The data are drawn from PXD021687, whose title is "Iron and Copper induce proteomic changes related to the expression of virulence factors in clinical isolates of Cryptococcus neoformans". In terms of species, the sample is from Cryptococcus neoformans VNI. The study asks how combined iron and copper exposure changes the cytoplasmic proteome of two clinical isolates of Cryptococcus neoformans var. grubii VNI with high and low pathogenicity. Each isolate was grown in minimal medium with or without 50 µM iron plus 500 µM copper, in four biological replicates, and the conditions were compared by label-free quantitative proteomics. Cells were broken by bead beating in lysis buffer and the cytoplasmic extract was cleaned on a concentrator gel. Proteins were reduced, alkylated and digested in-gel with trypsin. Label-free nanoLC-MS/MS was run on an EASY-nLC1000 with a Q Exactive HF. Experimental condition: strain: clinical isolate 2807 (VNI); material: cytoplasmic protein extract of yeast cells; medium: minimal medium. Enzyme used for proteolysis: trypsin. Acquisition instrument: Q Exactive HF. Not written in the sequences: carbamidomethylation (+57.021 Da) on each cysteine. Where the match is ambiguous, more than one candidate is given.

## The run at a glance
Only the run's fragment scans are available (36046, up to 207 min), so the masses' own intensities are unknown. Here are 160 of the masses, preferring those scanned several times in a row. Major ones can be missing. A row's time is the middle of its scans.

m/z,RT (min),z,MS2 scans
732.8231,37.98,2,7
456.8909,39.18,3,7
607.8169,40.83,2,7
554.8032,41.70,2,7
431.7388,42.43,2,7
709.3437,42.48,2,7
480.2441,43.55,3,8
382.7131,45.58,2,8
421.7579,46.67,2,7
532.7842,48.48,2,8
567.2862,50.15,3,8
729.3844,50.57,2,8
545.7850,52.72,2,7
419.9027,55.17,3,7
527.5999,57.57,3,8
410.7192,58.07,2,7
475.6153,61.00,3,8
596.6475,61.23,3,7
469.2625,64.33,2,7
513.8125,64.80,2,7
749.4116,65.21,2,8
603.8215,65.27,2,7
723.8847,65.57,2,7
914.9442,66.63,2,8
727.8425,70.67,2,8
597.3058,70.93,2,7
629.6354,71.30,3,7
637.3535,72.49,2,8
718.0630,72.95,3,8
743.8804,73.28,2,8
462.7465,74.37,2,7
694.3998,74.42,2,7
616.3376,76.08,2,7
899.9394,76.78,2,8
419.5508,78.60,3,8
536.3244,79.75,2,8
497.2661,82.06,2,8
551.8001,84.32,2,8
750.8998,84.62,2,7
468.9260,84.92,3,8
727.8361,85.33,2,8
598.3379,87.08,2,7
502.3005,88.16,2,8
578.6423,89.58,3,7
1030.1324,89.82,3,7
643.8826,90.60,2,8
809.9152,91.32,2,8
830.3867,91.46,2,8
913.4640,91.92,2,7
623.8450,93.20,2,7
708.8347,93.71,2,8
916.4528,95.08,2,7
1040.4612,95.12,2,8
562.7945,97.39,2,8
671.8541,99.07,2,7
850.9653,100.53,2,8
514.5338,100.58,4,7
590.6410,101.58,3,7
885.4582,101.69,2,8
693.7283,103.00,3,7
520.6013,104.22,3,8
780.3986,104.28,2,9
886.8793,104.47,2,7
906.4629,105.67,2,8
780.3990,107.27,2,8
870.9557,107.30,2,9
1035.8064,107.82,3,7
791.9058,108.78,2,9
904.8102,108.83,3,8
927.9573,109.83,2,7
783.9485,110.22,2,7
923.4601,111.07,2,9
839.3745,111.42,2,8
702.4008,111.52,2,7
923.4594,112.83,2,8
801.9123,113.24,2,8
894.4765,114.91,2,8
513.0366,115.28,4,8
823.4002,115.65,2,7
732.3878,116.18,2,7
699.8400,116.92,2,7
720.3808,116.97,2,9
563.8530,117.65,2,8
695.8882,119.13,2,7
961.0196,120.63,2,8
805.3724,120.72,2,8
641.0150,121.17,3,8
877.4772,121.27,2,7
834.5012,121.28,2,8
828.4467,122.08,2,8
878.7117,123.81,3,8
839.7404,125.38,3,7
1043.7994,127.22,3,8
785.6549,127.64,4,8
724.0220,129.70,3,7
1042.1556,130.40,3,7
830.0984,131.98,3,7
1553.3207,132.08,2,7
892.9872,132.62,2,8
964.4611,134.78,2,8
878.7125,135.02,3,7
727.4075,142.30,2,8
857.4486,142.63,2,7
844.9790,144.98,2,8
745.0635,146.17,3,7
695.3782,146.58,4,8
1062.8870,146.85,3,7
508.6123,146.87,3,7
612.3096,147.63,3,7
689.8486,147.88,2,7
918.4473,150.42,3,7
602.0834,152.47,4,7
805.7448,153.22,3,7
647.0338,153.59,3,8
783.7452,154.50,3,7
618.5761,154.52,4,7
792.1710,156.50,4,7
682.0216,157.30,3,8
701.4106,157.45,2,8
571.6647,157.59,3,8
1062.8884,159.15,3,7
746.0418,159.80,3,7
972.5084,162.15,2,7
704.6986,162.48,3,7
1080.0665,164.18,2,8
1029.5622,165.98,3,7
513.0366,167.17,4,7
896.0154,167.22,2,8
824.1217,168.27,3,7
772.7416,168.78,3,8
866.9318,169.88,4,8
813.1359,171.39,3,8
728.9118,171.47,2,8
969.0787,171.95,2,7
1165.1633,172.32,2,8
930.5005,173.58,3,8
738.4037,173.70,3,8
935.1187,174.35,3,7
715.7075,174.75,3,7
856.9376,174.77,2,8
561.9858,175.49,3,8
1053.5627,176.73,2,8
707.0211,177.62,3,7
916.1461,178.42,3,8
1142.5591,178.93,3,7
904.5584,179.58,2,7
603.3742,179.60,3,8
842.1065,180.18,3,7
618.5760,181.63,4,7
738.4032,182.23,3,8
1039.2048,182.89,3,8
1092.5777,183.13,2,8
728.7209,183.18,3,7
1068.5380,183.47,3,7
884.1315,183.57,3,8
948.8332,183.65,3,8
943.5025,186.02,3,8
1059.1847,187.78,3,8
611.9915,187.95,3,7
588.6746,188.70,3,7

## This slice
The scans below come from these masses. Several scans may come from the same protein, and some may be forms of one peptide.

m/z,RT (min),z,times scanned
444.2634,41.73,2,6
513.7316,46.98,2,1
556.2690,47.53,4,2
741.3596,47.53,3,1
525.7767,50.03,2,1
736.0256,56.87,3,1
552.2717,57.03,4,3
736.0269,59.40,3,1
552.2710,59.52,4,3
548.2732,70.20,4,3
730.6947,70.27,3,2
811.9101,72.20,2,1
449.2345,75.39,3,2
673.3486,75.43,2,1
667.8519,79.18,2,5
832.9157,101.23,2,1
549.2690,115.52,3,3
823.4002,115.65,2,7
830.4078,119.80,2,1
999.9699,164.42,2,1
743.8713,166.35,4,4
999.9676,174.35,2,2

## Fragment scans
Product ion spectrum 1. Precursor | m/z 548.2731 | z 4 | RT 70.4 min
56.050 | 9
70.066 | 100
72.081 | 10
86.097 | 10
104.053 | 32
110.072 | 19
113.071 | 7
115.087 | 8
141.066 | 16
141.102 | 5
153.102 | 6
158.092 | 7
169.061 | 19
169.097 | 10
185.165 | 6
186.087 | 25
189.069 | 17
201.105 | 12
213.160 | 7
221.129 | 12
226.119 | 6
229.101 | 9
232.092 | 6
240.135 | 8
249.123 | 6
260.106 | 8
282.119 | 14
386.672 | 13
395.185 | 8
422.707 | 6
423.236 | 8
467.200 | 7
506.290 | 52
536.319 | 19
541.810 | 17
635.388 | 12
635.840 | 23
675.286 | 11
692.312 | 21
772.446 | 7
Interpretation: ANSGHPGAPMGMAPAAHVLFTR, firm
Annotation: 423.236 -> y3; 536.319 -> y4; 635.388 -> y5; 772.446 -> y6; 506.290 -> y9++; 541.810 -> y10++; 635.840 -> y12++; 186.087 -> b2; 467.200 -> b5; 692.312 -> b8; 395.185 -> b9++; 169.061 -> b2-NH3; 675.286 -> b8-NH3; 386.672 -> b9-NH3++; 158.092 -> a2; 141.102 -> int AP-CO; 169.097 -> int AP; 185.165 -> int VL-CO; 189.069 -> int MG; 201.105 -> int PM-CO; 213.160 -> int VL; 221.129 -> int FT-CO; 226.119 -> int PGA; 229.101 -> int PM; 240.135 -> int APA; 249.123 -> int FT; 260.106 -> int GMA; 282.119 -> int SGH; 70.066 -> immonium P; 72.081 -> immonium V; 86.097 -> immonium L/I; 104.053 -> immonium M; 110.072 -> immonium H

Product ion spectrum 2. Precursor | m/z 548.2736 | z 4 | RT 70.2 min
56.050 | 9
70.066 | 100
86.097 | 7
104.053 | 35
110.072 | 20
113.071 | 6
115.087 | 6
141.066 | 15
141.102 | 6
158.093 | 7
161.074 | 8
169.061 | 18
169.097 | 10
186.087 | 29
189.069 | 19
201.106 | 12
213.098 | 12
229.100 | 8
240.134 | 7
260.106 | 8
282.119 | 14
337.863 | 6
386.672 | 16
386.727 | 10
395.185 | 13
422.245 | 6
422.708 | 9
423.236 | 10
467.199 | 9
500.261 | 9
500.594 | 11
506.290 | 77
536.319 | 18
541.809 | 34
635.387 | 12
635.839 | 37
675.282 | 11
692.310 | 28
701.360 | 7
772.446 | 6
The same precursor as scan 1 and at about the same time. Recurring here: that scan's b9++, y3, y4, y5, y6, y9++, y10++ and y12++.
Interpretation: ANSGHPGAPMGMAPAAHVLFTR, firm
Annotation: 423.236 -> y3; 536.319 -> y4; 635.387 -> y5; 772.446 -> y6; 386.727 -> y6++; 422.245 -> y7++; 506.290 -> y9++; 337.863 -> y9+++; 541.809 -> y10++; 635.839 -> y12++; 701.360 -> y13++; 500.261 -> y14+++; 186.087 -> b2; 467.199 -> b5; 692.310 -> b8; 395.185 -> b9++; 169.061 -> b2-NH3; 675.282 -> b8-NH3; 386.672 -> b9-NH3++; 158.093 -> a2; 141.102 -> int AP-CO; 161.074 -> int MG-CO; 169.097 -> int AP; 189.069 -> int MG; 201.106 -> int PM-CO; 229.100 -> int PM; 240.134 -> int APA; 260.106 -> int GMA; 282.119 -> int SGH; 70.066 -> immonium P; 86.097 -> immonium L/I; 104.053 -> immonium M; 110.072 -> immonium H; 500.594 -> y14+++ M+1

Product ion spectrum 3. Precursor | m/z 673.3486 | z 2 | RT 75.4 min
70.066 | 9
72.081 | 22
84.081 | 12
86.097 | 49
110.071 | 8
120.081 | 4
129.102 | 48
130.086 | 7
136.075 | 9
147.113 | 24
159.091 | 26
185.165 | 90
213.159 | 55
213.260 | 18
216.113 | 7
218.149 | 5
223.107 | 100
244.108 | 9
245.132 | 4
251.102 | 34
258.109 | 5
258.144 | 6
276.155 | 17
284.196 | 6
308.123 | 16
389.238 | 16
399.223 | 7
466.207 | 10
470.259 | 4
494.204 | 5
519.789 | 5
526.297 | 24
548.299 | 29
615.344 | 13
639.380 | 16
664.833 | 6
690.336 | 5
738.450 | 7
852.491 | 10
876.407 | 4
Interpretation: SYGWNVLHIEK, firm
Annotation: 147.113 -> y1; 276.155 -> y2; 389.238 -> y3; 526.297 -> y4; 639.380 -> y5; 738.450 -> y6; 852.491 -> y7; 519.789 -> y8++; 548.299 -> y9++; 251.102 -> b2; 308.123 -> b3; 494.204 -> b4; 129.102 -> y1-H2O; 130.086 -> y1-NH3; 258.144 -> y2-H2O; 223.107 -> a2; 466.207 -> a4; 664.833 -> p-NH3++; 185.165 -> int VL-CO; 213.159 -> int VL; 216.113 -> int GW-CO; 244.108 -> int GW; 72.081 -> immonium V; 84.081 -> immonium K-NH3; 86.097 -> immonium L/I; 110.071 -> immonium H; 136.075 -> immonium Y; 159.091 -> immonium W

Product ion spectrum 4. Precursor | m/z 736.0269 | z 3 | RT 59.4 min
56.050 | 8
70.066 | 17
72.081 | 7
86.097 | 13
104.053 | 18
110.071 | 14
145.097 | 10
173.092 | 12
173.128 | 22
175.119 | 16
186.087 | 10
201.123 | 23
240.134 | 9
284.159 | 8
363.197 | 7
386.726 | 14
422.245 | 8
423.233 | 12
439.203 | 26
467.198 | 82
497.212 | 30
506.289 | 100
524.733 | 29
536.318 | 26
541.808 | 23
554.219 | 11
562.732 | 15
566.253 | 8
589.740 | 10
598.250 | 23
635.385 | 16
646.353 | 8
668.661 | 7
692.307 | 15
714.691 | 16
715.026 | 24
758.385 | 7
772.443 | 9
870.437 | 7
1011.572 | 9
Relative to scan 2, this peptide measures about 15.99 Da heavier. The peaks in common include that scan's y3, y4, y5, y6, y6++, y7++, y9++ and y10++.
Interpretation: ANSGHPGAPM(+15.99)GMAPAAHVLFTR, fair; alternatively ANSGHPGAPMGM(+15.99)APAAHVLFTR, speculative
Annotation (first sequence): 175.119 -> y1; 423.233 -> y3; 536.318 -> y4; 635.385 -> y5; 772.443 -> y6; 386.726 -> y6++; 422.245 -> y7++; 1011.572 -> y9; 506.289 -> y9++; 541.808 -> y10++; 870.437 -> y17++; 186.087 -> b2; 467.198 -> b5; 692.307 -> b8; 497.212 -> b11++; 562.732 -> b12++; 598.250 -> b13++; 554.219 -> b12-NH3++; 589.740 -> b13-NH3++; 439.203 -> a5; 714.691 -> p-CH4SO+++; 240.134 -> int APA; 70.066 -> immonium P; 72.081 -> immonium V; 86.097 -> immonium L/I; 104.053 -> immonium M; 110.071 -> immonium H; 715.026 -> p-CH4SO+++ M+1

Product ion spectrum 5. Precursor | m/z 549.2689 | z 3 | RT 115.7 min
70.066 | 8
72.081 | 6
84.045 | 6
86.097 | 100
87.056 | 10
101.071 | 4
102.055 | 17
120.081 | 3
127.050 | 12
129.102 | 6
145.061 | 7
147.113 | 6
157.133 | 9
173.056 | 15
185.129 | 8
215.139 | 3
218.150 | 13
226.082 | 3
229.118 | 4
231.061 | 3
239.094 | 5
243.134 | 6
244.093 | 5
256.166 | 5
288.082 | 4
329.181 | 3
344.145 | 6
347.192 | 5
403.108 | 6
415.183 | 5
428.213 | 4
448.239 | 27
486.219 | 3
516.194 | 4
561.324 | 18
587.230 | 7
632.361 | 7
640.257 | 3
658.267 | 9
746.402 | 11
Interpretation: GDDDLAAIENAITEAK, firm
Annotation: 147.113 -> y1; 218.150 -> y2; 347.192 -> y3; 448.239 -> y4; 561.324 -> y5; 632.361 -> y6; 746.402 -> y7; 173.056 -> b2; 288.082 -> b3; 403.108 -> b4; 516.194 -> b5; 587.230 -> b6; 658.267 -> b7; 129.102 -> y1-H2O; 329.181 -> y3-H2O; 640.257 -> b7-H2O; 145.061 -> a2; 157.133 -> int LA-CO; 185.129 -> int LA; 215.139 -> int IT; 226.082 -> int EN-H2O; 229.118 -> int DL; 231.061 -> int DD; 243.134 -> int IE; 244.093 -> int EN; 256.166 -> int LAA; 344.145 -> int DDL; 415.183 -> int DDLA; 428.213 -> int AIEN; 84.045 -> immonium E-H2O; 86.097 -> immonium L/I; 87.056 -> immonium N; 102.055 -> immonium E

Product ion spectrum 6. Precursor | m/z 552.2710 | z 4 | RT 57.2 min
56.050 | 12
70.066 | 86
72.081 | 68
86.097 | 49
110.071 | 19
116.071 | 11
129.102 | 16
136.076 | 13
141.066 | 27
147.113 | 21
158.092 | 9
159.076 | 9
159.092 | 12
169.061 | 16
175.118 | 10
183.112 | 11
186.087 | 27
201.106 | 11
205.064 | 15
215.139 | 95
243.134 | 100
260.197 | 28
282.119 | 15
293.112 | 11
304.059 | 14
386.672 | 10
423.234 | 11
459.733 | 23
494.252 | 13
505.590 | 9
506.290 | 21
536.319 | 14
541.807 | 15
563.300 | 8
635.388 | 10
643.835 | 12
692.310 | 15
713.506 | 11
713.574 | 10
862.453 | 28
Relative to scan 2, this peptide measures about 15.99 Da heavier. Shared peaks include that scan's b2, b8, y3, y4, y5, y9++ and y10++. Moved by the same mass, divided by the ion's charge: that scan's y12++ to 643.835, y14+++ to 505.590.
Interpretation: ANSGHPGAPMGM(+15.99)APAAHVLFTR, good; alternatively ANSGHPGAPM(+15.99)GMAPAAHVLFTR, speculative
Annotation (first sequence): 175.118 -> y1; 423.234 -> y3; 536.319 -> y4; 635.388 -> y5; 506.290 -> y9++; 541.807 -> y10++; 643.835 -> y12++; 505.590 -> y14+++; 186.087 -> b2; 692.310 -> b8; 169.061 -> b2-NH3; 386.672 -> b9-NH3++; 158.092 -> a2; 205.064 -> int GM(+15.99); 282.119 -> int SGH; 70.066 -> immonium P; 72.081 -> immonium V; 86.097 -> immonium L/I; 110.071 -> immonium H

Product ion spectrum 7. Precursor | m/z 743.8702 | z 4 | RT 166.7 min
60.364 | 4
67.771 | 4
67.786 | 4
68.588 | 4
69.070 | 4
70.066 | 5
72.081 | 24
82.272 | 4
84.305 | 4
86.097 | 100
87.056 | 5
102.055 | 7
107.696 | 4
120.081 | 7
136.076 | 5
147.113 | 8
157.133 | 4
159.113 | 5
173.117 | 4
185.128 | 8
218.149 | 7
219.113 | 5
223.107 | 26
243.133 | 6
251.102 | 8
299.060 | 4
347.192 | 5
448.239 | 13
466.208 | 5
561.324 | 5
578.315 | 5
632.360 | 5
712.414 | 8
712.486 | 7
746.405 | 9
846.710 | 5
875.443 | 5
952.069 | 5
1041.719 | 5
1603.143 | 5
Relative to scan 5, the neutral mass is about 1326.67 Da heavier. Shared peaks include that scan's y1, y2, y3, y4, y5, y6 and y7.
Interpretation: SYGWNVLHIEKGDDDLAAIENAITEAK, good
Annotation: 147.113 -> y1; 218.149 -> y2; 347.192 -> y3; 448.239 -> y4; 561.324 -> y5; 632.360 -> y6; 746.405 -> y7; 875.443 -> y8; 251.102 -> b2; 223.107 -> a2; 157.133 -> int LA-CO; 185.128 -> int LA; 243.133 -> int IE; 72.081 -> immonium V; 86.097 -> immonium L/I; 87.056 -> immonium N; 102.055 -> immonium E; 136.076 -> immonium Y

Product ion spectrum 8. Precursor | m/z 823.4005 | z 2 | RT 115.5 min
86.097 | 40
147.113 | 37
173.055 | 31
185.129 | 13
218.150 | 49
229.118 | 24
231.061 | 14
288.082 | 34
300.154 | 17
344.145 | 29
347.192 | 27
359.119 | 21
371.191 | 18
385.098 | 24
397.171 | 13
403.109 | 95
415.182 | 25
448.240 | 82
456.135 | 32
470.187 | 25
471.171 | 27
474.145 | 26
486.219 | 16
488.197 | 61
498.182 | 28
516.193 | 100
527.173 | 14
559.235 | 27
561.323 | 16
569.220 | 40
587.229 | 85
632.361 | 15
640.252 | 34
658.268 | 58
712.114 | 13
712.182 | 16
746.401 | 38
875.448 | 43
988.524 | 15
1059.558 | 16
Same neutral mass as scan 5, in a different charge state and at about the same time. The peaks in common include that scan's b7, y1, y2, y3, y4, y5, y6 and y7.
Interpretation: GDDDLAAIENAITEAK, firm
Annotation: 147.113 -> y1; 218.150 -> y2; 347.192 -> y3; 448.240 -> y4; 561.323 -> y5; 632.361 -> y6; 746.401 -> y7; 875.448 -> y8; 988.524 -> y9; 1059.558 -> y10; 173.055 -> b2; 288.082 -> b3; 403.109 -> b4; 516.193 -> b5; 587.229 -> b6; 658.268 -> b7; 385.098 -> b4-H2O; 498.182 -> b5-H2O; 569.220 -> b6-H2O; 640.252 -> b7-H2O; 488.197 -> a5; 559.235 -> a6; 185.129 -> int LA; 229.118 -> int DL; 231.061 -> int DD; 300.154 -> int DLA; 344.145 -> int DDL; 371.191 -> int DLAA; 415.182 -> int DDLA; 86.097 -> immonium L/I

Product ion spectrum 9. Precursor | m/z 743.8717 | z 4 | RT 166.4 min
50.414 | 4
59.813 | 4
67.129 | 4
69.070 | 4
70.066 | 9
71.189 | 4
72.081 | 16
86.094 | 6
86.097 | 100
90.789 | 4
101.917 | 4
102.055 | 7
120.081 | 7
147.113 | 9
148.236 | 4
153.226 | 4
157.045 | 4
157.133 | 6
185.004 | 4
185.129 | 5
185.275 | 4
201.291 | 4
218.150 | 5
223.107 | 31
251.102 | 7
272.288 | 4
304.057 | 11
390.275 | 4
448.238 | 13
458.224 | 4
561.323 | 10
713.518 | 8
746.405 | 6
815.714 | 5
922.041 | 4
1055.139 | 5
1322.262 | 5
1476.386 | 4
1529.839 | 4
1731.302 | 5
Same precursor as scan 7 and at about the same time. The peaks in common include that scan's b2, y1, y2, y4, y5 and y7.
Interpretation: SYGWNVLHIEKGDDDLAAIENAITEAK, tentative
Annotation: 147.113 -> y1; 218.150 -> y2; 448.238 -> y4; 561.323 -> y5; 746.405 -> y7; 251.102 -> b2; 223.107 -> a2; 157.133 -> int LA-CO; 185.129 -> int LA; 72.081 -> immonium V; 86.097 -> immonium L/I; 102.055 -> immonium E

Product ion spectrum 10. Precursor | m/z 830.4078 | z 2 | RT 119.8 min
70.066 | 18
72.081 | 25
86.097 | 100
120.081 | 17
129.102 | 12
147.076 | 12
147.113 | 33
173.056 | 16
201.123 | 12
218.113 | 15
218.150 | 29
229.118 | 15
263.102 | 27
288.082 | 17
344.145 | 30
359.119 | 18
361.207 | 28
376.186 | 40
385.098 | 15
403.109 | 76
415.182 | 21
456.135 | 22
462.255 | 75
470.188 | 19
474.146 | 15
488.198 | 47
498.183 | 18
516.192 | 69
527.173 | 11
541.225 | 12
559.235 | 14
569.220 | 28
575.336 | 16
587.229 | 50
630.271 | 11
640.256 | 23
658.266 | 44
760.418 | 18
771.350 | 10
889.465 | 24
Relative to scan 8, this peptide measures about 14.01 Da heavier. The peaks in common include that scan's b2, b3, b4, b5, b6, b7, y1 and y2. Shifted by that mass: that scan's y3 to 361.207, y4 to 462.255, y5 to 575.336, y7 to 760.418, y8 to 889.465.
Interpretation: GDDDLAAIENAITE(+14.02)AK, good
Annotation: 147.113 -> y1; 218.150 -> y2; 361.207 -> y3; 462.255 -> y4; 575.336 -> y5; 760.418 -> y7; 889.465 -> y8; 173.056 -> b2; 288.082 -> b3; 403.109 -> b4; 516.192 -> b5; 587.229 -> b6; 658.266 -> b7; 771.350 -> b8; 129.102 -> y1-H2O; 201.123 -> y2-NH3; 385.098 -> b4-H2O; 498.183 -> b5-H2O; 569.220 -> b6-H2O; 640.256 -> b7-H2O; 488.198 -> a5; 559.235 -> a6; 630.271 -> a7; 229.118 -> int DL; 344.145 -> int DDL; 415.182 -> int DDLA; 86.097 -> immonium L/I

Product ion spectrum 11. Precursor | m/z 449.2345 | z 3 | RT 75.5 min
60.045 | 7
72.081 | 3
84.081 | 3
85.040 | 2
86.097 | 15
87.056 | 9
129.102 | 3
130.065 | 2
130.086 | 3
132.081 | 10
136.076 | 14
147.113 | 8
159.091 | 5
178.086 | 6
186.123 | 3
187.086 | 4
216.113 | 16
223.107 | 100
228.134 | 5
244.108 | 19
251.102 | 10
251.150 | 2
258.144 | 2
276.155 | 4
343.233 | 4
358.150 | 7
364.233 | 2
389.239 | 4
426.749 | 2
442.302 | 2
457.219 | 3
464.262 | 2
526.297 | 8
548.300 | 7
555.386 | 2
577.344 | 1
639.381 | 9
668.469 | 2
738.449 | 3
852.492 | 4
The same neutral mass as scan 3, at another charge and at about the same time. Recurring here: scan 3's y1, y2, y3, y4, y5, y6, y7 and y9++.
Interpretation: SYGWNVLHIEK, firm
Annotation: 147.113 -> y1; 276.155 -> y2; 389.239 -> y3; 526.297 -> y4; 639.381 -> y5; 738.449 -> y6; 852.492 -> y7; 426.749 -> y7++; 548.300 -> y9++; 251.102 -> b2; 129.102 -> y1-H2O; 130.086 -> y1-NH3; 258.144 -> y2-H2O; 60.045 -> a1; 223.107 -> a2; 216.113 -> int GW-CO; 244.108 -> int GW; 251.150 -> int LH; 358.150 -> int GWN; 364.233 -> int LHI; 457.219 -> int GWNV; 464.262 -> int NVLH; 72.081 -> immonium V; 84.081 -> immonium K-NH3; 86.097 -> immonium L/I; 87.056 -> immonium N; 136.076 -> immonium Y; 159.091 -> immonium W

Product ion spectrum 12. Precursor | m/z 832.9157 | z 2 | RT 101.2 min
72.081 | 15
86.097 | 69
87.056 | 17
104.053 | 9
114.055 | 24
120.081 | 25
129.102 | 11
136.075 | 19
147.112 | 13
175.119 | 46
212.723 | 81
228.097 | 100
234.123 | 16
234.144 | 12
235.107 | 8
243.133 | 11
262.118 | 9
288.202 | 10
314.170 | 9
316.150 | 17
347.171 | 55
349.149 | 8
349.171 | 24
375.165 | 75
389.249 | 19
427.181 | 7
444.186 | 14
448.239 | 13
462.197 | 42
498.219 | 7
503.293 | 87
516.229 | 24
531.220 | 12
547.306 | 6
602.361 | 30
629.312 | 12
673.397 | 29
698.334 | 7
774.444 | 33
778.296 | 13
Interpretation: (+42.01)-ANFSSNDITAVNTIR, firm
Annotation: 175.119 -> y1; 288.202 -> y2; 389.249 -> y3; 503.293 -> y4; 602.361 -> y5; 673.397 -> y6; 774.444 -> y7; 114.055 -> b1; 228.097 -> b2; 375.165 -> b3; 462.197 -> b4; 778.296 -> b7; 444.186 -> b4-H2O; 531.220 -> b5-H2O; 347.171 -> a3; 234.123 -> int NF-CO; 235.107 -> int FS; 262.118 -> int NF; 349.149 -> int NFS; 72.081 -> immonium V; 86.097 -> immonium L/I; 87.056 -> immonium N; 120.081 -> immonium F
Another precursor seems to contribute: SDLEALSIQCVVDSK, charge 2, m/z 832.41; its peaks: 147.112 -> y1; 234.144 -> y2; 316.150 -> b3; 349.171 -> y3; 448.239 -> y4; 516.229 -> b5; 547.306 -> y5; 629.312 -> b6

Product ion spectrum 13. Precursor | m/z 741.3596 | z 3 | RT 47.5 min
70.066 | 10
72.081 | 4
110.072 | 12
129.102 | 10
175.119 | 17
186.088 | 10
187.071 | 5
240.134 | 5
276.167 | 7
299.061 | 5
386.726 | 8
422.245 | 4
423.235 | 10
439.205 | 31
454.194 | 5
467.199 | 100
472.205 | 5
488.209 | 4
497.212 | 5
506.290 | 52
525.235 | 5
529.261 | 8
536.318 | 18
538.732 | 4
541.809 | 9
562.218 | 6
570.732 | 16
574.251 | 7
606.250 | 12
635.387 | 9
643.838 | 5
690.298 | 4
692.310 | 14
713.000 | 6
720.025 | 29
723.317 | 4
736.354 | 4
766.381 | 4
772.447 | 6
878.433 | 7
Relative to scan 6, this peptide measures about 16.00 Da heavier. The peaks in common include scan 6's b8, y1, y3, y4, y5, y9++, y10++ and y12++.
Interpretation: ANSGHPGAPM(+15.99)GM(+15.99)APAAHVLFTR, firm
Annotation: 175.119 -> y1; 276.167 -> y2; 423.235 -> y3; 536.318 -> y4; 635.387 -> y5; 772.447 -> y6; 386.726 -> y6++; 422.245 -> y7++; 506.290 -> y9++; 541.809 -> y10++; 643.838 -> y12++; 878.433 -> y17++; 186.088 -> b2; 467.199 -> b5; 692.310 -> b8; 497.212 -> b11++; 570.732 -> b12++; 606.250 -> b13++; 690.298 -> b15++; 488.209 -> b11-H2O++; 562.218 -> b12-NH3++; 439.205 -> a5; 720.025 -> p-CH4SO+++; 240.134 -> int APA; 70.066 -> immonium P; 72.081 -> immonium V; 110.072 -> immonium H

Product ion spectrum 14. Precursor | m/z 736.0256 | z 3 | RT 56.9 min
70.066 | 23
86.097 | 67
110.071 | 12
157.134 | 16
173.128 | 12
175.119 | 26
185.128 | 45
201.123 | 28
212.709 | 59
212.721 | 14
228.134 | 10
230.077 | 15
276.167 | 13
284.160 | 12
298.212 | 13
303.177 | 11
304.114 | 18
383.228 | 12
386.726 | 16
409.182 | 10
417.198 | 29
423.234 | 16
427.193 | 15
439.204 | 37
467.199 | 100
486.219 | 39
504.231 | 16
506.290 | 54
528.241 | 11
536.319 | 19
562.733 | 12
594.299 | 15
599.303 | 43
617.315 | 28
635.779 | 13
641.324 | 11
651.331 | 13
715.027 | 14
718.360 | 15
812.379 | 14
The same neutral mass as scan 6, at another charge and at about the same time. Recurring here: scan 6's y1, y3, y4 and y9++.
Interpretation: ANSGHPGAPMGM(+15.99)APAAHVLFTR, tentative; alternatively ANSGHPGAPM(+15.99)GMAPAAHVLFTR, speculative
Annotation (first sequence): 175.119 -> y1; 276.167 -> y2; 423.234 -> y3; 536.319 -> y4; 386.726 -> y6++; 506.290 -> y9++; 467.199 -> b5; 562.733 -> b12++; 439.204 -> a5; 70.066 -> immonium P; 86.097 -> immonium L/I; 110.071 -> immonium H

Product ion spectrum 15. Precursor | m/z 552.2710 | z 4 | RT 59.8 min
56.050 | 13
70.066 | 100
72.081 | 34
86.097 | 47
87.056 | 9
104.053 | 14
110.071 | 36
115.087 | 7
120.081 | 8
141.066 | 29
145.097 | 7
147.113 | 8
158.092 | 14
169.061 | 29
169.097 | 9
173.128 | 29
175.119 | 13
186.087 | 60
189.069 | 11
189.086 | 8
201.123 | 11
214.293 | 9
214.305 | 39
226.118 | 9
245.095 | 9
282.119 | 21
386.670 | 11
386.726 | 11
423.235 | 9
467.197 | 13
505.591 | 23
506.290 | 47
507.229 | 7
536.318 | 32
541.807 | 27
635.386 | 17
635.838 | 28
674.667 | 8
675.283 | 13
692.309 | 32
The same precursor as scan 6, but 3 min later. A modification may sit on another residue here, which would move the fragments between the two sites. Shared peaks include scan 6's b8, y1, y3, y4, y5, y9++, y10++ and y14+++.
Interpretation: ANSGHPGAPM(+15.99)GMAPAAHVLFTR, good; alternatively ANSGHPGAPMGM(+15.99)APAAHVLFTR, speculative
Annotation (first sequence): 175.119 -> y1; 423.235 -> y3; 536.318 -> y4; 635.386 -> y5; 386.726 -> y6++; 506.290 -> y9++; 541.807 -> y10++; 635.838 -> y12++; 505.591 -> y14+++; 186.087 -> b2; 467.197 -> b5; 692.309 -> b8; 169.061 -> b2-NH3; 675.283 -> b8-NH3; 386.670 -> b9-NH3++; 158.092 -> a2; 169.097 -> int AP; 189.069 -> int GM; 226.118 -> int PGA; 245.095 -> int PM(+15.99); 282.119 -> int SGH; 70.066 -> immonium P; 72.081 -> immonium V; 86.097 -> immonium L/I; 87.056 -> immonium N; 104.053 -> immonium M; 110.071 -> immonium H; 120.081 -> immonium F

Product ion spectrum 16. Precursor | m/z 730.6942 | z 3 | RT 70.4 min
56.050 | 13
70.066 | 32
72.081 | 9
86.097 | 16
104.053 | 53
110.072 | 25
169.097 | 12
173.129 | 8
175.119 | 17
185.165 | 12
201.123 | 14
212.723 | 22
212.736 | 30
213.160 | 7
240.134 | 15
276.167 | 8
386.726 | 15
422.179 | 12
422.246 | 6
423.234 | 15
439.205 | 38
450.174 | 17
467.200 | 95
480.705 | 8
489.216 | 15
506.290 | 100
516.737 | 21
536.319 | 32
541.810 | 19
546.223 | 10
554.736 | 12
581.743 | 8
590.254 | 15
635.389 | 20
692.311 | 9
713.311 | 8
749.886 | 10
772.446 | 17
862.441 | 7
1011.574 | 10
Same neutral mass as scan 1, at another charge and at about the same time. Recurring here: scan 1's b5, b8, y3, y4, y5, y6, y9++ and y10++.
Interpretation: ANSGHPGAPMGMAPAAHVLFTR, firm
Annotation: 175.119 -> y1; 276.167 -> y2; 423.234 -> y3; 536.319 -> y4; 635.389 -> y5; 772.446 -> y6; 386.726 -> y6++; 422.246 -> y7++; 1011.574 -> y9; 506.290 -> y9++; 541.810 -> y10++; 749.886 -> y14++; 862.441 -> y17++; 467.200 -> b5; 692.311 -> b8; 489.216 -> b11++; 554.736 -> b12++; 590.254 -> b13++; 450.174 -> b5-NH3; 480.705 -> b11-NH3++; 546.223 -> b12-NH3++; 581.743 -> b13-NH3++; 439.205 -> a5; 169.097 -> int AP; 185.165 -> int VL-CO; 213.160 -> int VL; 240.134 -> int APA; 70.066 -> immonium P; 72.081 -> immonium V; 86.097 -> immonium L/I; 104.053 -> immonium M; 110.072 -> immonium H

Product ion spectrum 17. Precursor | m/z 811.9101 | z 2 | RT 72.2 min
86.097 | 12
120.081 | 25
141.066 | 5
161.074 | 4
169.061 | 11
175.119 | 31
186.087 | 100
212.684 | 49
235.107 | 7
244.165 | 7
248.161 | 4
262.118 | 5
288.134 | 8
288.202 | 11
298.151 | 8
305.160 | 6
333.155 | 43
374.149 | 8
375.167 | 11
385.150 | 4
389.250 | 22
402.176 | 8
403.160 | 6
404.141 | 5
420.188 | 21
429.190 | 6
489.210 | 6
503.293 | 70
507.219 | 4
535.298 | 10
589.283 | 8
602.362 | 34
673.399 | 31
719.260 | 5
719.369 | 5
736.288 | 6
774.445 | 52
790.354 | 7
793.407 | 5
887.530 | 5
Relative to scan 12, this peptide measures about 42.01 Da lighter. The peaks in common include scan 12's y1, y2, y3, y4, y5, y6 and y7. Shifted by that mass: that scan's b2 to 186.087, b3 to 333.155, b4 to 420.188, b7 to 736.288.
Interpretation: ANFSSNDITAVNTIR, firm
Annotation: 175.119 -> y1; 288.202 -> y2; 389.250 -> y3; 503.293 -> y4; 602.362 -> y5; 673.399 -> y6; 774.445 -> y7; 887.530 -> y8; 719.369 -> y13++; 186.087 -> b2; 333.155 -> b3; 420.188 -> b4; 507.219 -> b5; 736.288 -> b7; 169.061 -> b2-NH3; 402.176 -> b4-H2O; 403.160 -> b4-NH3; 489.210 -> b5-H2O; 719.260 -> b7-NH3; 305.160 -> a3; 235.107 -> int FS; 262.118 -> int NF; 404.141 -> int SSND; 86.097 -> immonium L/I; 120.081 -> immonium F

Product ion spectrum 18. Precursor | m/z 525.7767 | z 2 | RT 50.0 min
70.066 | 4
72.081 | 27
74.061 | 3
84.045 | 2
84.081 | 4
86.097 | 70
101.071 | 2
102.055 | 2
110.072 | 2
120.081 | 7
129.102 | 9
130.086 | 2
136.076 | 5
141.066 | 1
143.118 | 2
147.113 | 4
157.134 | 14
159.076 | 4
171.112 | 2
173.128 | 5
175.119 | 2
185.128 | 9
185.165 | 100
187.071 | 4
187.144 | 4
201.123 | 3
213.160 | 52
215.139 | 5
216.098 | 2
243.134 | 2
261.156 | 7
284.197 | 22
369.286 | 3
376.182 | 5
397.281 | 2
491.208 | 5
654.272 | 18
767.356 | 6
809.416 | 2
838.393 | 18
Interpretation: LVAIYDDNK, firm
Annotation: 147.113 -> y1; 261.156 -> y2; 376.182 -> y3; 491.208 -> y4; 654.272 -> y5; 767.356 -> y6; 838.393 -> y7; 213.160 -> b2; 284.197 -> b3; 397.281 -> b4; 129.102 -> y1-H2O; 130.086 -> y1-NH3; 185.165 -> a2; 369.286 -> a4; 143.118 -> int VA-CO; 157.134 -> int AI-CO; 171.112 -> int VA; 185.128 -> int AI; 72.081 -> immonium V; 84.081 -> immonium K-NH3; 86.097 -> immonium L/I; 136.076 -> immonium Y

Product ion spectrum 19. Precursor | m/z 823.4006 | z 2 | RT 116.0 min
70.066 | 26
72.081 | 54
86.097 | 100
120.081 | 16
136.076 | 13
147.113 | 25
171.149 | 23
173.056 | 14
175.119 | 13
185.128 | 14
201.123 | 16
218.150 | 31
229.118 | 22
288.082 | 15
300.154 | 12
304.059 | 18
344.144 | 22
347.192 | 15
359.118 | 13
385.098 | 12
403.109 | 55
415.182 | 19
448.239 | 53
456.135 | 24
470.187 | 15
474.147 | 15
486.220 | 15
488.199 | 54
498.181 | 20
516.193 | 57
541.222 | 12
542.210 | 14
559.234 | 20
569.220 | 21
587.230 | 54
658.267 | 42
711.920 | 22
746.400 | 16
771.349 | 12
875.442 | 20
Same precursor as scan 8. The peaks in common include that scan's b6, b7, y1, y2, y3, y4, y7 and y8.
Interpretation: GDDDLAAIENAITEAK, firm
Annotation: 147.113 -> y1; 218.150 -> y2; 347.192 -> y3; 448.239 -> y4; 746.400 -> y7; 875.442 -> y8; 173.056 -> b2; 288.082 -> b3; 403.109 -> b4; 516.193 -> b5; 587.230 -> b6; 658.267 -> b7; 771.349 -> b8; 201.123 -> y2-NH3; 385.098 -> b4-H2O; 498.181 -> b5-H2O; 569.220 -> b6-H2O; 488.199 -> a5; 559.234 -> a6; 185.128 -> int LA; 229.118 -> int DL; 300.154 -> int DLA; 344.144 -> int DDL; 415.182 -> int DDLA; 86.097 -> immonium L/I

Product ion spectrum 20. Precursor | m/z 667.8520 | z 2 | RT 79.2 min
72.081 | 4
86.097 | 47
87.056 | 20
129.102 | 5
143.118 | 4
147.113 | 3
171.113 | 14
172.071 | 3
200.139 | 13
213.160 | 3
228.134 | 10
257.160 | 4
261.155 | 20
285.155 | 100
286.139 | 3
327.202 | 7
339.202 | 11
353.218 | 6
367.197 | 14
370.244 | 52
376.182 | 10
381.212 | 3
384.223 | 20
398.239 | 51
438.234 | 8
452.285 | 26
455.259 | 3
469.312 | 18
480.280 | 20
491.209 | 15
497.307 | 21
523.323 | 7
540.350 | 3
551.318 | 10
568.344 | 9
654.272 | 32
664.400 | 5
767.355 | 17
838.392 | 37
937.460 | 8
Relative to scan 18, the neutral mass is about 284.15 Da heavier. Recurring here: scan 18's y1, y2, y3, y4, y5, y6 and y7. Shifted by that mass: scan 18's b2 to 497.307 (b5 here), b3 to 568.344 (b6 here).
Interpretation: LGNLVAIYDDNK, firm
Annotation: 147.113 -> y1; 261.155 -> y2; 376.182 -> y3; 491.209 -> y4; 654.272 -> y5; 767.355 -> y6; 838.392 -> y7; 937.460 -> y8; 171.113 -> b2; 285.155 -> b3; 398.239 -> b4; 497.307 -> b5; 568.344 -> b6; 129.102 -> y1-H2O; 381.212 -> b4-NH3; 480.280 -> b5-NH3; 551.318 -> b6-NH3; 664.400 -> b7-NH3; 143.118 -> a2; 257.160 -> a3; 370.244 -> a4; 469.312 -> a5; 540.350 -> a6; 172.071 -> int GN; 200.139 -> int NL-CO; 213.160 -> int LV; 228.134 -> int NL; 327.202 -> int NLV; 384.223 -> int GNLV; 72.081 -> immonium V; 86.097 -> immonium L/I; 87.056 -> immonium N

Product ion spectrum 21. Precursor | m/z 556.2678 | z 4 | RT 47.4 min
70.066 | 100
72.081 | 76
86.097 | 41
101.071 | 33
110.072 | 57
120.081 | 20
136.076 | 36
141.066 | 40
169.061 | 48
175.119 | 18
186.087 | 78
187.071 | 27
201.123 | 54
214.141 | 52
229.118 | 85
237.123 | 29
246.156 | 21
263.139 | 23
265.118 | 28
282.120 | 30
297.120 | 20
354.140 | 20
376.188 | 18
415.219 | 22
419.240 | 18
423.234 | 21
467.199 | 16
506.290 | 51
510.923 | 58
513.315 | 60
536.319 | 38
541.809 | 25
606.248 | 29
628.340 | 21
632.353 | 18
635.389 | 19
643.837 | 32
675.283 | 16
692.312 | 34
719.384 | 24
Same neutral mass as scan 13, in a different charge state and at about the same time. Recurring here: scan 13's b13++, y1, y3, y4, y5, y9++, y10++ and y12++.
Interpretation: ANSGHPGAPM(+15.99)GM(+15.99)APAAHVLFTR, good
Annotation: 175.119 -> y1; 423.234 -> y3; 536.319 -> y4; 635.389 -> y5; 506.290 -> y9++; 541.809 -> y10++; 643.837 -> y12++; 510.923 -> y14+++; 186.087 -> b2; 467.199 -> b5; 692.312 -> b8; 606.248 -> b13++; 169.061 -> b2-NH3; 675.283 -> b8-NH3; 282.120 -> int SGH; 70.066 -> immonium P; 72.081 -> immonium V; 86.097 -> immonium L/I; 110.072 -> immonium H; 120.081 -> immonium F

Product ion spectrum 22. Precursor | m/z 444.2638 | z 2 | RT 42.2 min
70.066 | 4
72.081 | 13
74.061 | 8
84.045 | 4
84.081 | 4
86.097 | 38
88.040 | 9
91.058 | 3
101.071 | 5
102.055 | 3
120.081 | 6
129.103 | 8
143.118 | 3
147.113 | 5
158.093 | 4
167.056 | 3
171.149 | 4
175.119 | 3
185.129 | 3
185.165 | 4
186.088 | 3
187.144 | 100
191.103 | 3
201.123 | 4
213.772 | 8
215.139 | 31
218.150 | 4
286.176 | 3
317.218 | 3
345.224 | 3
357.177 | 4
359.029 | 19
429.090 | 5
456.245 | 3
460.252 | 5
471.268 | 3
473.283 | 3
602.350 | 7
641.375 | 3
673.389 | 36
Interpretation: TLAADVVAK, firm
Annotation: 147.113 -> y1; 218.150 -> y2; 317.218 -> y3; 602.350 -> y6; 673.389 -> y7; 215.139 -> b2; 286.176 -> b3; 129.103 -> y1-H2O; 201.123 -> y2-NH3; 74.061 -> a1; 187.144 -> a2; 185.129 -> int LA; 357.177 -> int AADV; 72.081 -> immonium V; 84.081 -> immonium K-NH3; 86.097 -> immonium L/I; 88.040 -> immonium D

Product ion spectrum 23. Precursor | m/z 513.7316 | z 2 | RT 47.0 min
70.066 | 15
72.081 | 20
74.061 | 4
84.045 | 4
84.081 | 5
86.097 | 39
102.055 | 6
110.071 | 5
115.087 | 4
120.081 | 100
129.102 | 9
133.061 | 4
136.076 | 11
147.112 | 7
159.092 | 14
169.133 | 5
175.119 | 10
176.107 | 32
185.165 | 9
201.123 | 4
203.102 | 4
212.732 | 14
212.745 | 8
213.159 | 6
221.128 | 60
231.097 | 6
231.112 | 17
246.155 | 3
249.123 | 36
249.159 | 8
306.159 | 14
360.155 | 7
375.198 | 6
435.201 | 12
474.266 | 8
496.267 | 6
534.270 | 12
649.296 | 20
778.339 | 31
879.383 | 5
Interpretation: FTEDVEMR, firm
Annotation: 175.119 -> y1; 306.159 -> y2; 435.201 -> y3; 534.270 -> y4; 649.296 -> y5; 778.339 -> y6; 879.383 -> y7; 249.123 -> b2; 231.112 -> b2-H2O; 360.155 -> b3-H2O; 221.128 -> a2; 203.102 -> int TE-CO; 231.097 -> int TE; 72.081 -> immonium V; 74.061 -> immonium T; 84.045 -> immonium E-H2O; 102.055 -> immonium E; 120.081 -> immonium F

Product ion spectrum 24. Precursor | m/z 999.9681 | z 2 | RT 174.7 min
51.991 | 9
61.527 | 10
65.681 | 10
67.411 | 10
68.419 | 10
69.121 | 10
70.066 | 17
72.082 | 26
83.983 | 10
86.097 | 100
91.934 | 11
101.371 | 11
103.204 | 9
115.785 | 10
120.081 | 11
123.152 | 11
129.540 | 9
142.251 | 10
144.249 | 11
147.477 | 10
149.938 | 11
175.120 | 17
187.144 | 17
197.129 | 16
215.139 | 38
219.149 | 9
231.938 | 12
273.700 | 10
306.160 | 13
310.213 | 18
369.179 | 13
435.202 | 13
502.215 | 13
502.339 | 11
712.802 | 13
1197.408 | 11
Against scan 23, this peptide measures about 972.47 Da heavier. The peaks in common include that scan's y1, y2 and y3.
Interpretation: ITIDGDTAVSFTEDVEMR, tentative
Annotation: 175.120 -> y1; 306.160 -> y2; 435.202 -> y3; 215.139 -> b2; 197.129 -> b2-H2O; 310.213 -> b3-H2O; 187.144 -> a2; 72.082 -> immonium V; 86.097 -> immonium L/I; 120.081 -> immonium F

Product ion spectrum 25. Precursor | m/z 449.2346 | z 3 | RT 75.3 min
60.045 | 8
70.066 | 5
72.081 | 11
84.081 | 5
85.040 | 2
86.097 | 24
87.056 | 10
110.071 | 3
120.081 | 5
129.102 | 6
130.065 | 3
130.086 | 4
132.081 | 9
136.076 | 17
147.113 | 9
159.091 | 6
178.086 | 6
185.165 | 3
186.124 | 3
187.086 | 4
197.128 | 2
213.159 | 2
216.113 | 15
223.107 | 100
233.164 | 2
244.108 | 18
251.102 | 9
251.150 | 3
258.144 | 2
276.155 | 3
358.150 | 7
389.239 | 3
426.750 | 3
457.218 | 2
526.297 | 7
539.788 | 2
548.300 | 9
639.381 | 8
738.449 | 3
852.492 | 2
Same precursor as scan 11 and at about the same time. Shared peaks include scan 11's y2, y3, y4, y5, y6, y7, y7++ and y9++.
Interpretation: SYGWNVLHIEK, firm
Annotation: 147.113 -> y1; 276.155 -> y2; 389.239 -> y3; 526.297 -> y4; 639.381 -> y5; 738.449 -> y6; 852.492 -> y7; 426.750 -> y7++; 548.300 -> y9++; 251.102 -> b2; 129.102 -> y1-H2O; 130.086 -> y1-NH3; 258.144 -> y2-H2O; 539.788 -> y9-NH3++; 60.045 -> a1; 223.107 -> a2; 185.165 -> int VL-CO; 213.159 -> int VL; 216.113 -> int GW-CO; 244.108 -> int GW; 251.150 -> int LH; 358.150 -> int GWN; 457.218 -> int GWNV; 72.081 -> immonium V; 84.081 -> immonium K-NH3; 86.097 -> immonium L/I; 87.056 -> immonium N; 110.071 -> immonium H; 136.076 -> immonium Y; 159.091 -> immonium W

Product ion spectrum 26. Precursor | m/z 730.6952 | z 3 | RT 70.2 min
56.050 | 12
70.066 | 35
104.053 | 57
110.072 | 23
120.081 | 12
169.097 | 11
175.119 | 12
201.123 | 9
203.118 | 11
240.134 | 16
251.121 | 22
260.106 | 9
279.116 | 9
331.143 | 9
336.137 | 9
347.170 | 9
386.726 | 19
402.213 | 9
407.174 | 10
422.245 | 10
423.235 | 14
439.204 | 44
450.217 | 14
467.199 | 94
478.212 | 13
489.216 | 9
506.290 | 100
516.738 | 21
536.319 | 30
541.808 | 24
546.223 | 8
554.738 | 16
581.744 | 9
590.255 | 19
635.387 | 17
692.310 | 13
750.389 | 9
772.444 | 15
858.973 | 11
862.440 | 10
The same neutral mass as scan 1, at another charge and at about the same time. Recurring here: scan 1's b5, b8, y3, y4, y5, y6, y9++ and y10++.
Interpretation: ANSGHPGAPMGMAPAAHVLFTR, firm
Annotation: 175.119 -> y1; 423.235 -> y3; 536.319 -> y4; 635.387 -> y5; 772.444 -> y6; 386.726 -> y6++; 422.245 -> y7++; 506.290 -> y9++; 541.808 -> y10++; 862.440 -> y17++; 467.199 -> b5; 692.310 -> b8; 489.216 -> b11++; 554.738 -> b12++; 590.255 -> b13++; 203.118 -> y3-H2O++; 546.223 -> b12-NH3++; 581.744 -> b13-NH3++; 439.204 -> a5; 169.097 -> int AP; 240.134 -> int APA; 260.106 -> int GMA; 70.066 -> immonium P; 104.053 -> immonium M; 110.072 -> immonium H; 120.081 -> immonium F

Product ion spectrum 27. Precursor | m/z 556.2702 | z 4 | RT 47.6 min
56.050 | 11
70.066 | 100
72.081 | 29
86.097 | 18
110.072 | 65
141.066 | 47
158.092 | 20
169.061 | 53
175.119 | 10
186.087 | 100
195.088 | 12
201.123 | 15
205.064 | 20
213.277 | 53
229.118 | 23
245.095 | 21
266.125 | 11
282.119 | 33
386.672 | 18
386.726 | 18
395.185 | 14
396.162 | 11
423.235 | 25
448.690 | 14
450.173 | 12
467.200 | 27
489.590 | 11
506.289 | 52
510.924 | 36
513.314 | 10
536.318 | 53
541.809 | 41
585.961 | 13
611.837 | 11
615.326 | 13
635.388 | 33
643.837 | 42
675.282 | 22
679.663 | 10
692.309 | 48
Same neutral mass as scan 13, in a different charge state and at about the same time. Recurring here: that scan's y1, y3, y4, y5, y6++, y9++, y10++ and y12++.
Interpretation: ANSGHPGAPM(+15.99)GM(+15.99)APAAHVLFTR, firm
Annotation: 175.119 -> y1; 423.235 -> y3; 536.318 -> y4; 635.388 -> y5; 386.726 -> y6++; 506.289 -> y9++; 541.809 -> y10++; 615.326 -> y11++; 643.837 -> y12++; 510.924 -> y14+++; 585.961 -> y17+++; 679.663 -> y20+++; 186.087 -> b2; 467.200 -> b5; 692.309 -> b8; 395.185 -> b9++; 611.837 -> y12-CH4SO++; 169.061 -> b2-NH3; 450.173 -> b5-NH3; 675.282 -> b8-NH3; 386.672 -> b9-NH3++; 158.092 -> a2; 195.088 -> int GH; 205.064 -> int M(+15.99)G; 245.095 -> int PM(+15.99); 282.119 -> int SGH; 396.162 -> int NSGH; 70.066 -> immonium P; 72.081 -> immonium V; 86.097 -> immonium L/I; 110.072 -> immonium H

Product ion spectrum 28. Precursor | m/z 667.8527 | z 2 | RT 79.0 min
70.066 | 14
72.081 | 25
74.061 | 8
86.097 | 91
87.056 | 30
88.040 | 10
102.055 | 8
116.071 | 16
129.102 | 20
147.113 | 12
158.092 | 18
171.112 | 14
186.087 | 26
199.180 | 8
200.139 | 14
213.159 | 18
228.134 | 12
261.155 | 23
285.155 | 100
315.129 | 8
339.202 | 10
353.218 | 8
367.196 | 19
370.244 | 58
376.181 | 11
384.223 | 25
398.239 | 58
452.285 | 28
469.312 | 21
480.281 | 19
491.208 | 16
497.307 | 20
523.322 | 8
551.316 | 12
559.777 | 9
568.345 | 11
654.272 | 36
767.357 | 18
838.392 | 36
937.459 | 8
The same precursor as scan 20 and at about the same time. Shared peaks include that scan's y1, y2, y3, y4, y5, y6, y7 and y8.
Interpretation: LGNLVAIYDDNK, firm
Annotation: 147.113 -> y1; 261.155 -> y2; 376.181 -> y3; 491.208 -> y4; 654.272 -> y5; 767.357 -> y6; 838.392 -> y7; 937.459 -> y8; 171.112 -> b2; 285.155 -> b3; 398.239 -> b4; 497.307 -> b5; 568.345 -> b6; 129.102 -> y1-H2O; 480.281 -> b5-NH3; 551.316 -> b6-NH3; 370.244 -> a4; 469.312 -> a5; 200.139 -> int NL-CO; 213.159 -> int LV; 228.134 -> int NL; 384.223 -> int GNLV; 72.081 -> immonium V; 86.097 -> immonium L/I; 87.056 -> immonium N; 88.040 -> immonium D

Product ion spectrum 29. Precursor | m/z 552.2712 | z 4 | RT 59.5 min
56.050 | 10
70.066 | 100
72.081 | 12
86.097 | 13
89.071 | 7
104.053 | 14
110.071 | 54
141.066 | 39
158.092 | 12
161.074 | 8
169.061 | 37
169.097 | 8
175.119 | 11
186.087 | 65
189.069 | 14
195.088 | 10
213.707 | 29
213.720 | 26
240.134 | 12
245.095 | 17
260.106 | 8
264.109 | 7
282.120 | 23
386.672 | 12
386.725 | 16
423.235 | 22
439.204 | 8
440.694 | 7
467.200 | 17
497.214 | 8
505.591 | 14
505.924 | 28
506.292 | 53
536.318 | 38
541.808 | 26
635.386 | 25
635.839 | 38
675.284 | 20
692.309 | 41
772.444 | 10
The same precursor as scan 6, but 2 min later. A modification may sit on another residue here, which would move the fragments between the two sites. The peaks in common include scan 6's b8, y1, y3, y4, y5, y9++, y10++ and y14+++.
Interpretation: ANSGHPGAPM(+15.99)GMAPAAHVLFTR, good
Annotation: 175.119 -> y1; 423.235 -> y3; 536.318 -> y4; 635.386 -> y5; 772.444 -> y6; 386.725 -> y6++; 506.292 -> y9++; 541.808 -> y10++; 635.839 -> y12++; 505.591 -> y14+++; 186.087 -> b2; 467.200 -> b5; 692.309 -> b8; 497.214 -> b11++; 169.061 -> b2-NH3; 675.284 -> b8-NH3; 386.672 -> b9-NH3++; 158.092 -> a2; 439.204 -> a5; 161.074 -> int GM-CO; 169.097 -> int AP; 189.069 -> int GM; 195.088 -> int GH; 240.134 -> int APA; 245.095 -> int PM(+15.99); 260.106 -> int GMA; 264.109 -> int SGH-H2O; 282.120 -> int SGH; 70.066 -> immonium P; 72.081 -> immonium V; 86.097 -> immonium L/I; 104.053 -> immonium M; 110.071 -> immonium H

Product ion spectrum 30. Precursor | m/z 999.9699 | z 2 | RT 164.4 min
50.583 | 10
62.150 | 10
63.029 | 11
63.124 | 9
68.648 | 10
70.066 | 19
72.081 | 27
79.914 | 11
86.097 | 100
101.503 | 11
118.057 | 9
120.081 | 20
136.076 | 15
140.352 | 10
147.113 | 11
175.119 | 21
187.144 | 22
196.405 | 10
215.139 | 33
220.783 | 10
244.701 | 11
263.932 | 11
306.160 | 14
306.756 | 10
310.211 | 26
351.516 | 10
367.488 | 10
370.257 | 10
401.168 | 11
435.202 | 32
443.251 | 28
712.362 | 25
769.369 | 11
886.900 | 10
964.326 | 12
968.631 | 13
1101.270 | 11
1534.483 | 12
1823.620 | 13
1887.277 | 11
Relative to scan 23, this peptide measures about 972.48 Da heavier. Recurring here: that scan's y1, y2 and y3.
Interpretation: ITIDGDTAVSFTEDVEMR, good
Annotation: 175.119 -> y1; 306.160 -> y2; 435.202 -> y3; 215.139 -> b2; 443.251 -> b4; 310.211 -> b3-H2O; 769.369 -> b8-H2O; 187.144 -> a2; 401.168 -> int IDGD; 72.081 -> immonium V; 86.097 -> immonium L/I; 120.081 -> immonium F

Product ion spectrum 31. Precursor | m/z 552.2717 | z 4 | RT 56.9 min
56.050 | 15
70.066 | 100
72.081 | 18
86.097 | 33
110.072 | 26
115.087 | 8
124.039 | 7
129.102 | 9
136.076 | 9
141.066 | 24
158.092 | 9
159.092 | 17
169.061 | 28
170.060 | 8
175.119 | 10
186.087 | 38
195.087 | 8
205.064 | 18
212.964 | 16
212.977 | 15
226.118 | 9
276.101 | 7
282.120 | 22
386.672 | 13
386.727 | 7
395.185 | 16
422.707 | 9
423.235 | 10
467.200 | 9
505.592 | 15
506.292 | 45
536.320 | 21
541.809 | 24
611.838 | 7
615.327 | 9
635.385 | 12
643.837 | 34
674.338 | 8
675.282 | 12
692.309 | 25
The same precursor as scan 29, but 3 min earlier. A modification may sit on another residue here, which would move the fragments between the two sites. The peaks in common include that scan's y1, y3, y4, y5, y6++, y9++, y10++ and y14+++.
Interpretation: ANSGHPGAPMGM(+15.99)APAAHVLFTR, firm
Annotation: 175.119 -> y1; 423.235 -> y3; 536.320 -> y4; 635.385 -> y5; 386.727 -> y6++; 506.292 -> y9++; 541.809 -> y10++; 615.327 -> y11++; 643.837 -> y12++; 505.592 -> y14+++; 674.338 -> y20+++; 186.087 -> b2; 467.200 -> b5; 692.309 -> b8; 395.185 -> b9++; 611.838 -> y12-CH4SO++; 169.061 -> b2-NH3; 675.282 -> b8-NH3; 386.672 -> b9-NH3++; 158.092 -> a2; 195.087 -> int GH; 205.064 -> int GM(+15.99); 226.118 -> int PGA; 276.101 -> int GM(+15.99)A; 282.120 -> int SGH; 70.066 -> immonium P; 72.081 -> immonium V; 86.097 -> immonium L/I; 110.072 -> immonium H

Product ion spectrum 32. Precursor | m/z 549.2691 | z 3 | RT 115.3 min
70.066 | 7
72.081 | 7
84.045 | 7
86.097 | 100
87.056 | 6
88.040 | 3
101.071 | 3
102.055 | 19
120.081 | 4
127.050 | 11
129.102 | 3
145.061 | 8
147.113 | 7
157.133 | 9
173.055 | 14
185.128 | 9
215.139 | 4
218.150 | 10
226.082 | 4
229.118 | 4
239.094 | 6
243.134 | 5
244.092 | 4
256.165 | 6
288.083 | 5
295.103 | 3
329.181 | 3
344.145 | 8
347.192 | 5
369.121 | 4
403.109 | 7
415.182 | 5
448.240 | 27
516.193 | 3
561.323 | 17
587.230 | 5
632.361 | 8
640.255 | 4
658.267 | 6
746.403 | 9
The same precursor as scan 5 and at about the same time. Shared peaks include scan 5's b7, y1, y2, y3, y4, y5, y6 and y7.
Interpretation: GDDDLAAIENAITEAK, firm
Annotation: 147.113 -> y1; 218.150 -> y2; 347.192 -> y3; 448.240 -> y4; 561.323 -> y5; 632.361 -> y6; 746.403 -> y7; 173.055 -> b2; 288.083 -> b3; 403.109 -> b4; 516.193 -> b5; 587.230 -> b6; 658.267 -> b7; 129.102 -> y1-H2O; 329.181 -> y3-H2O; 640.255 -> b7-H2O; 145.061 -> a2; 157.133 -> int LA-CO; 185.128 -> int LA; 215.139 -> int IT; 226.082 -> int EN-H2O; 229.118 -> int DL; 243.134 -> int IE; 244.092 -> int EN; 256.165 -> int LAA; 344.145 -> int DDL; 415.182 -> int DDLA; 84.045 -> immonium E-H2O; 86.097 -> immonium L/I; 87.056 -> immonium N; 88.040 -> immonium D; 102.055 -> immonium E

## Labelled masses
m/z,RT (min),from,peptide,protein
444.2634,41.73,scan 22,TLAADVVAK,Transketolase (J9VL23)
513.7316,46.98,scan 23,FTEDVEMR,Transketolase (J9VL23)
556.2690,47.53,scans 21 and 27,ANSGHPGAPM(+15.99)GM(+15.99)APAAHVLFTR,Transketolase (J9VL23)
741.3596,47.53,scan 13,ANSGHPGAPM(+15.99)GM(+15.99)APAAHVLFTR,Transketolase (J9VL23)
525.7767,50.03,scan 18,LVAIYDDNK,Transketolase (J9VL23)
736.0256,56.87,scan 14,ANSGHPGAPMGM(+15.99)APAAHVLFTR (site uncertain),Transketolase (J9VL23)
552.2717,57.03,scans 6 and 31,ANSGHPGAPMGM(+15.99)APAAHVLFTR,Transketolase (J9VL23)
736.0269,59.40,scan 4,ANSGHPGAPM(+15.99)GMAPAAHVLFTR (site uncertain),Transketolase (J9VL23)
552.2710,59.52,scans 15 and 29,ANSGHPGAPM(+15.99)GMAPAAHVLFTR,Transketolase (J9VL23)
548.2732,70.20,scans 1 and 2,ANSGHPGAPMGMAPAAHVLFTR,Transketolase (J9VL23)
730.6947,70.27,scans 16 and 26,ANSGHPGAPMGMAPAAHVLFTR,Transketolase (J9VL23)
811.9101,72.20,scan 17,ANFSSNDITAVNTIR,Transketolase (J9VL23)
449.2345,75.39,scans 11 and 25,SYGWNVLHIEK,Transketolase (J9VL23)
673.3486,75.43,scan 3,SYGWNVLHIEK,Transketolase (J9VL23)
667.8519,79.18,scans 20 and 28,LGNLVAIYDDNK,Transketolase (J9VL23)
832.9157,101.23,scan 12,(+42.01)-ANFSSNDITAVNTIR,Transketolase (J9VL23)
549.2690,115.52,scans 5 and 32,GDDDLAAIENAITEAK,Transketolase (J9VL23)
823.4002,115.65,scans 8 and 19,GDDDLAAIENAITEAK,Transketolase (J9VL23)
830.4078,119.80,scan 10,GDDDLAAIENAITE(+14.02)AK,Transketolase (J9VL23)
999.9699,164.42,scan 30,ITIDGDTAVSFTEDVEMR,Transketolase (J9VL23)
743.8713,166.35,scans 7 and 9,SYGWNVLHIEKGDDDLAAIENAITEAK,Transketolase (J9VL23)
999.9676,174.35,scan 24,ITIDGDTAVSFTEDVEMR (uncertain),"Transketolase (J9VL23), if the peptide is right"

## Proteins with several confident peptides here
- Scans 1, 2, 3, 4, 5, 6, 7, 8, 10, 11, 12, 13, 14, 15, 16, 17, 18, 19, 20, 21, 22, 23, 25, 26, 27, 28, 29, 30, 31 and 32: 10 peptides of Transketolase (CNAG_07445, J9VL23). These scans cover residues 2-47, 179-208 and 211-237 of its 687 residues. Scans 9 and 24 may belong here too.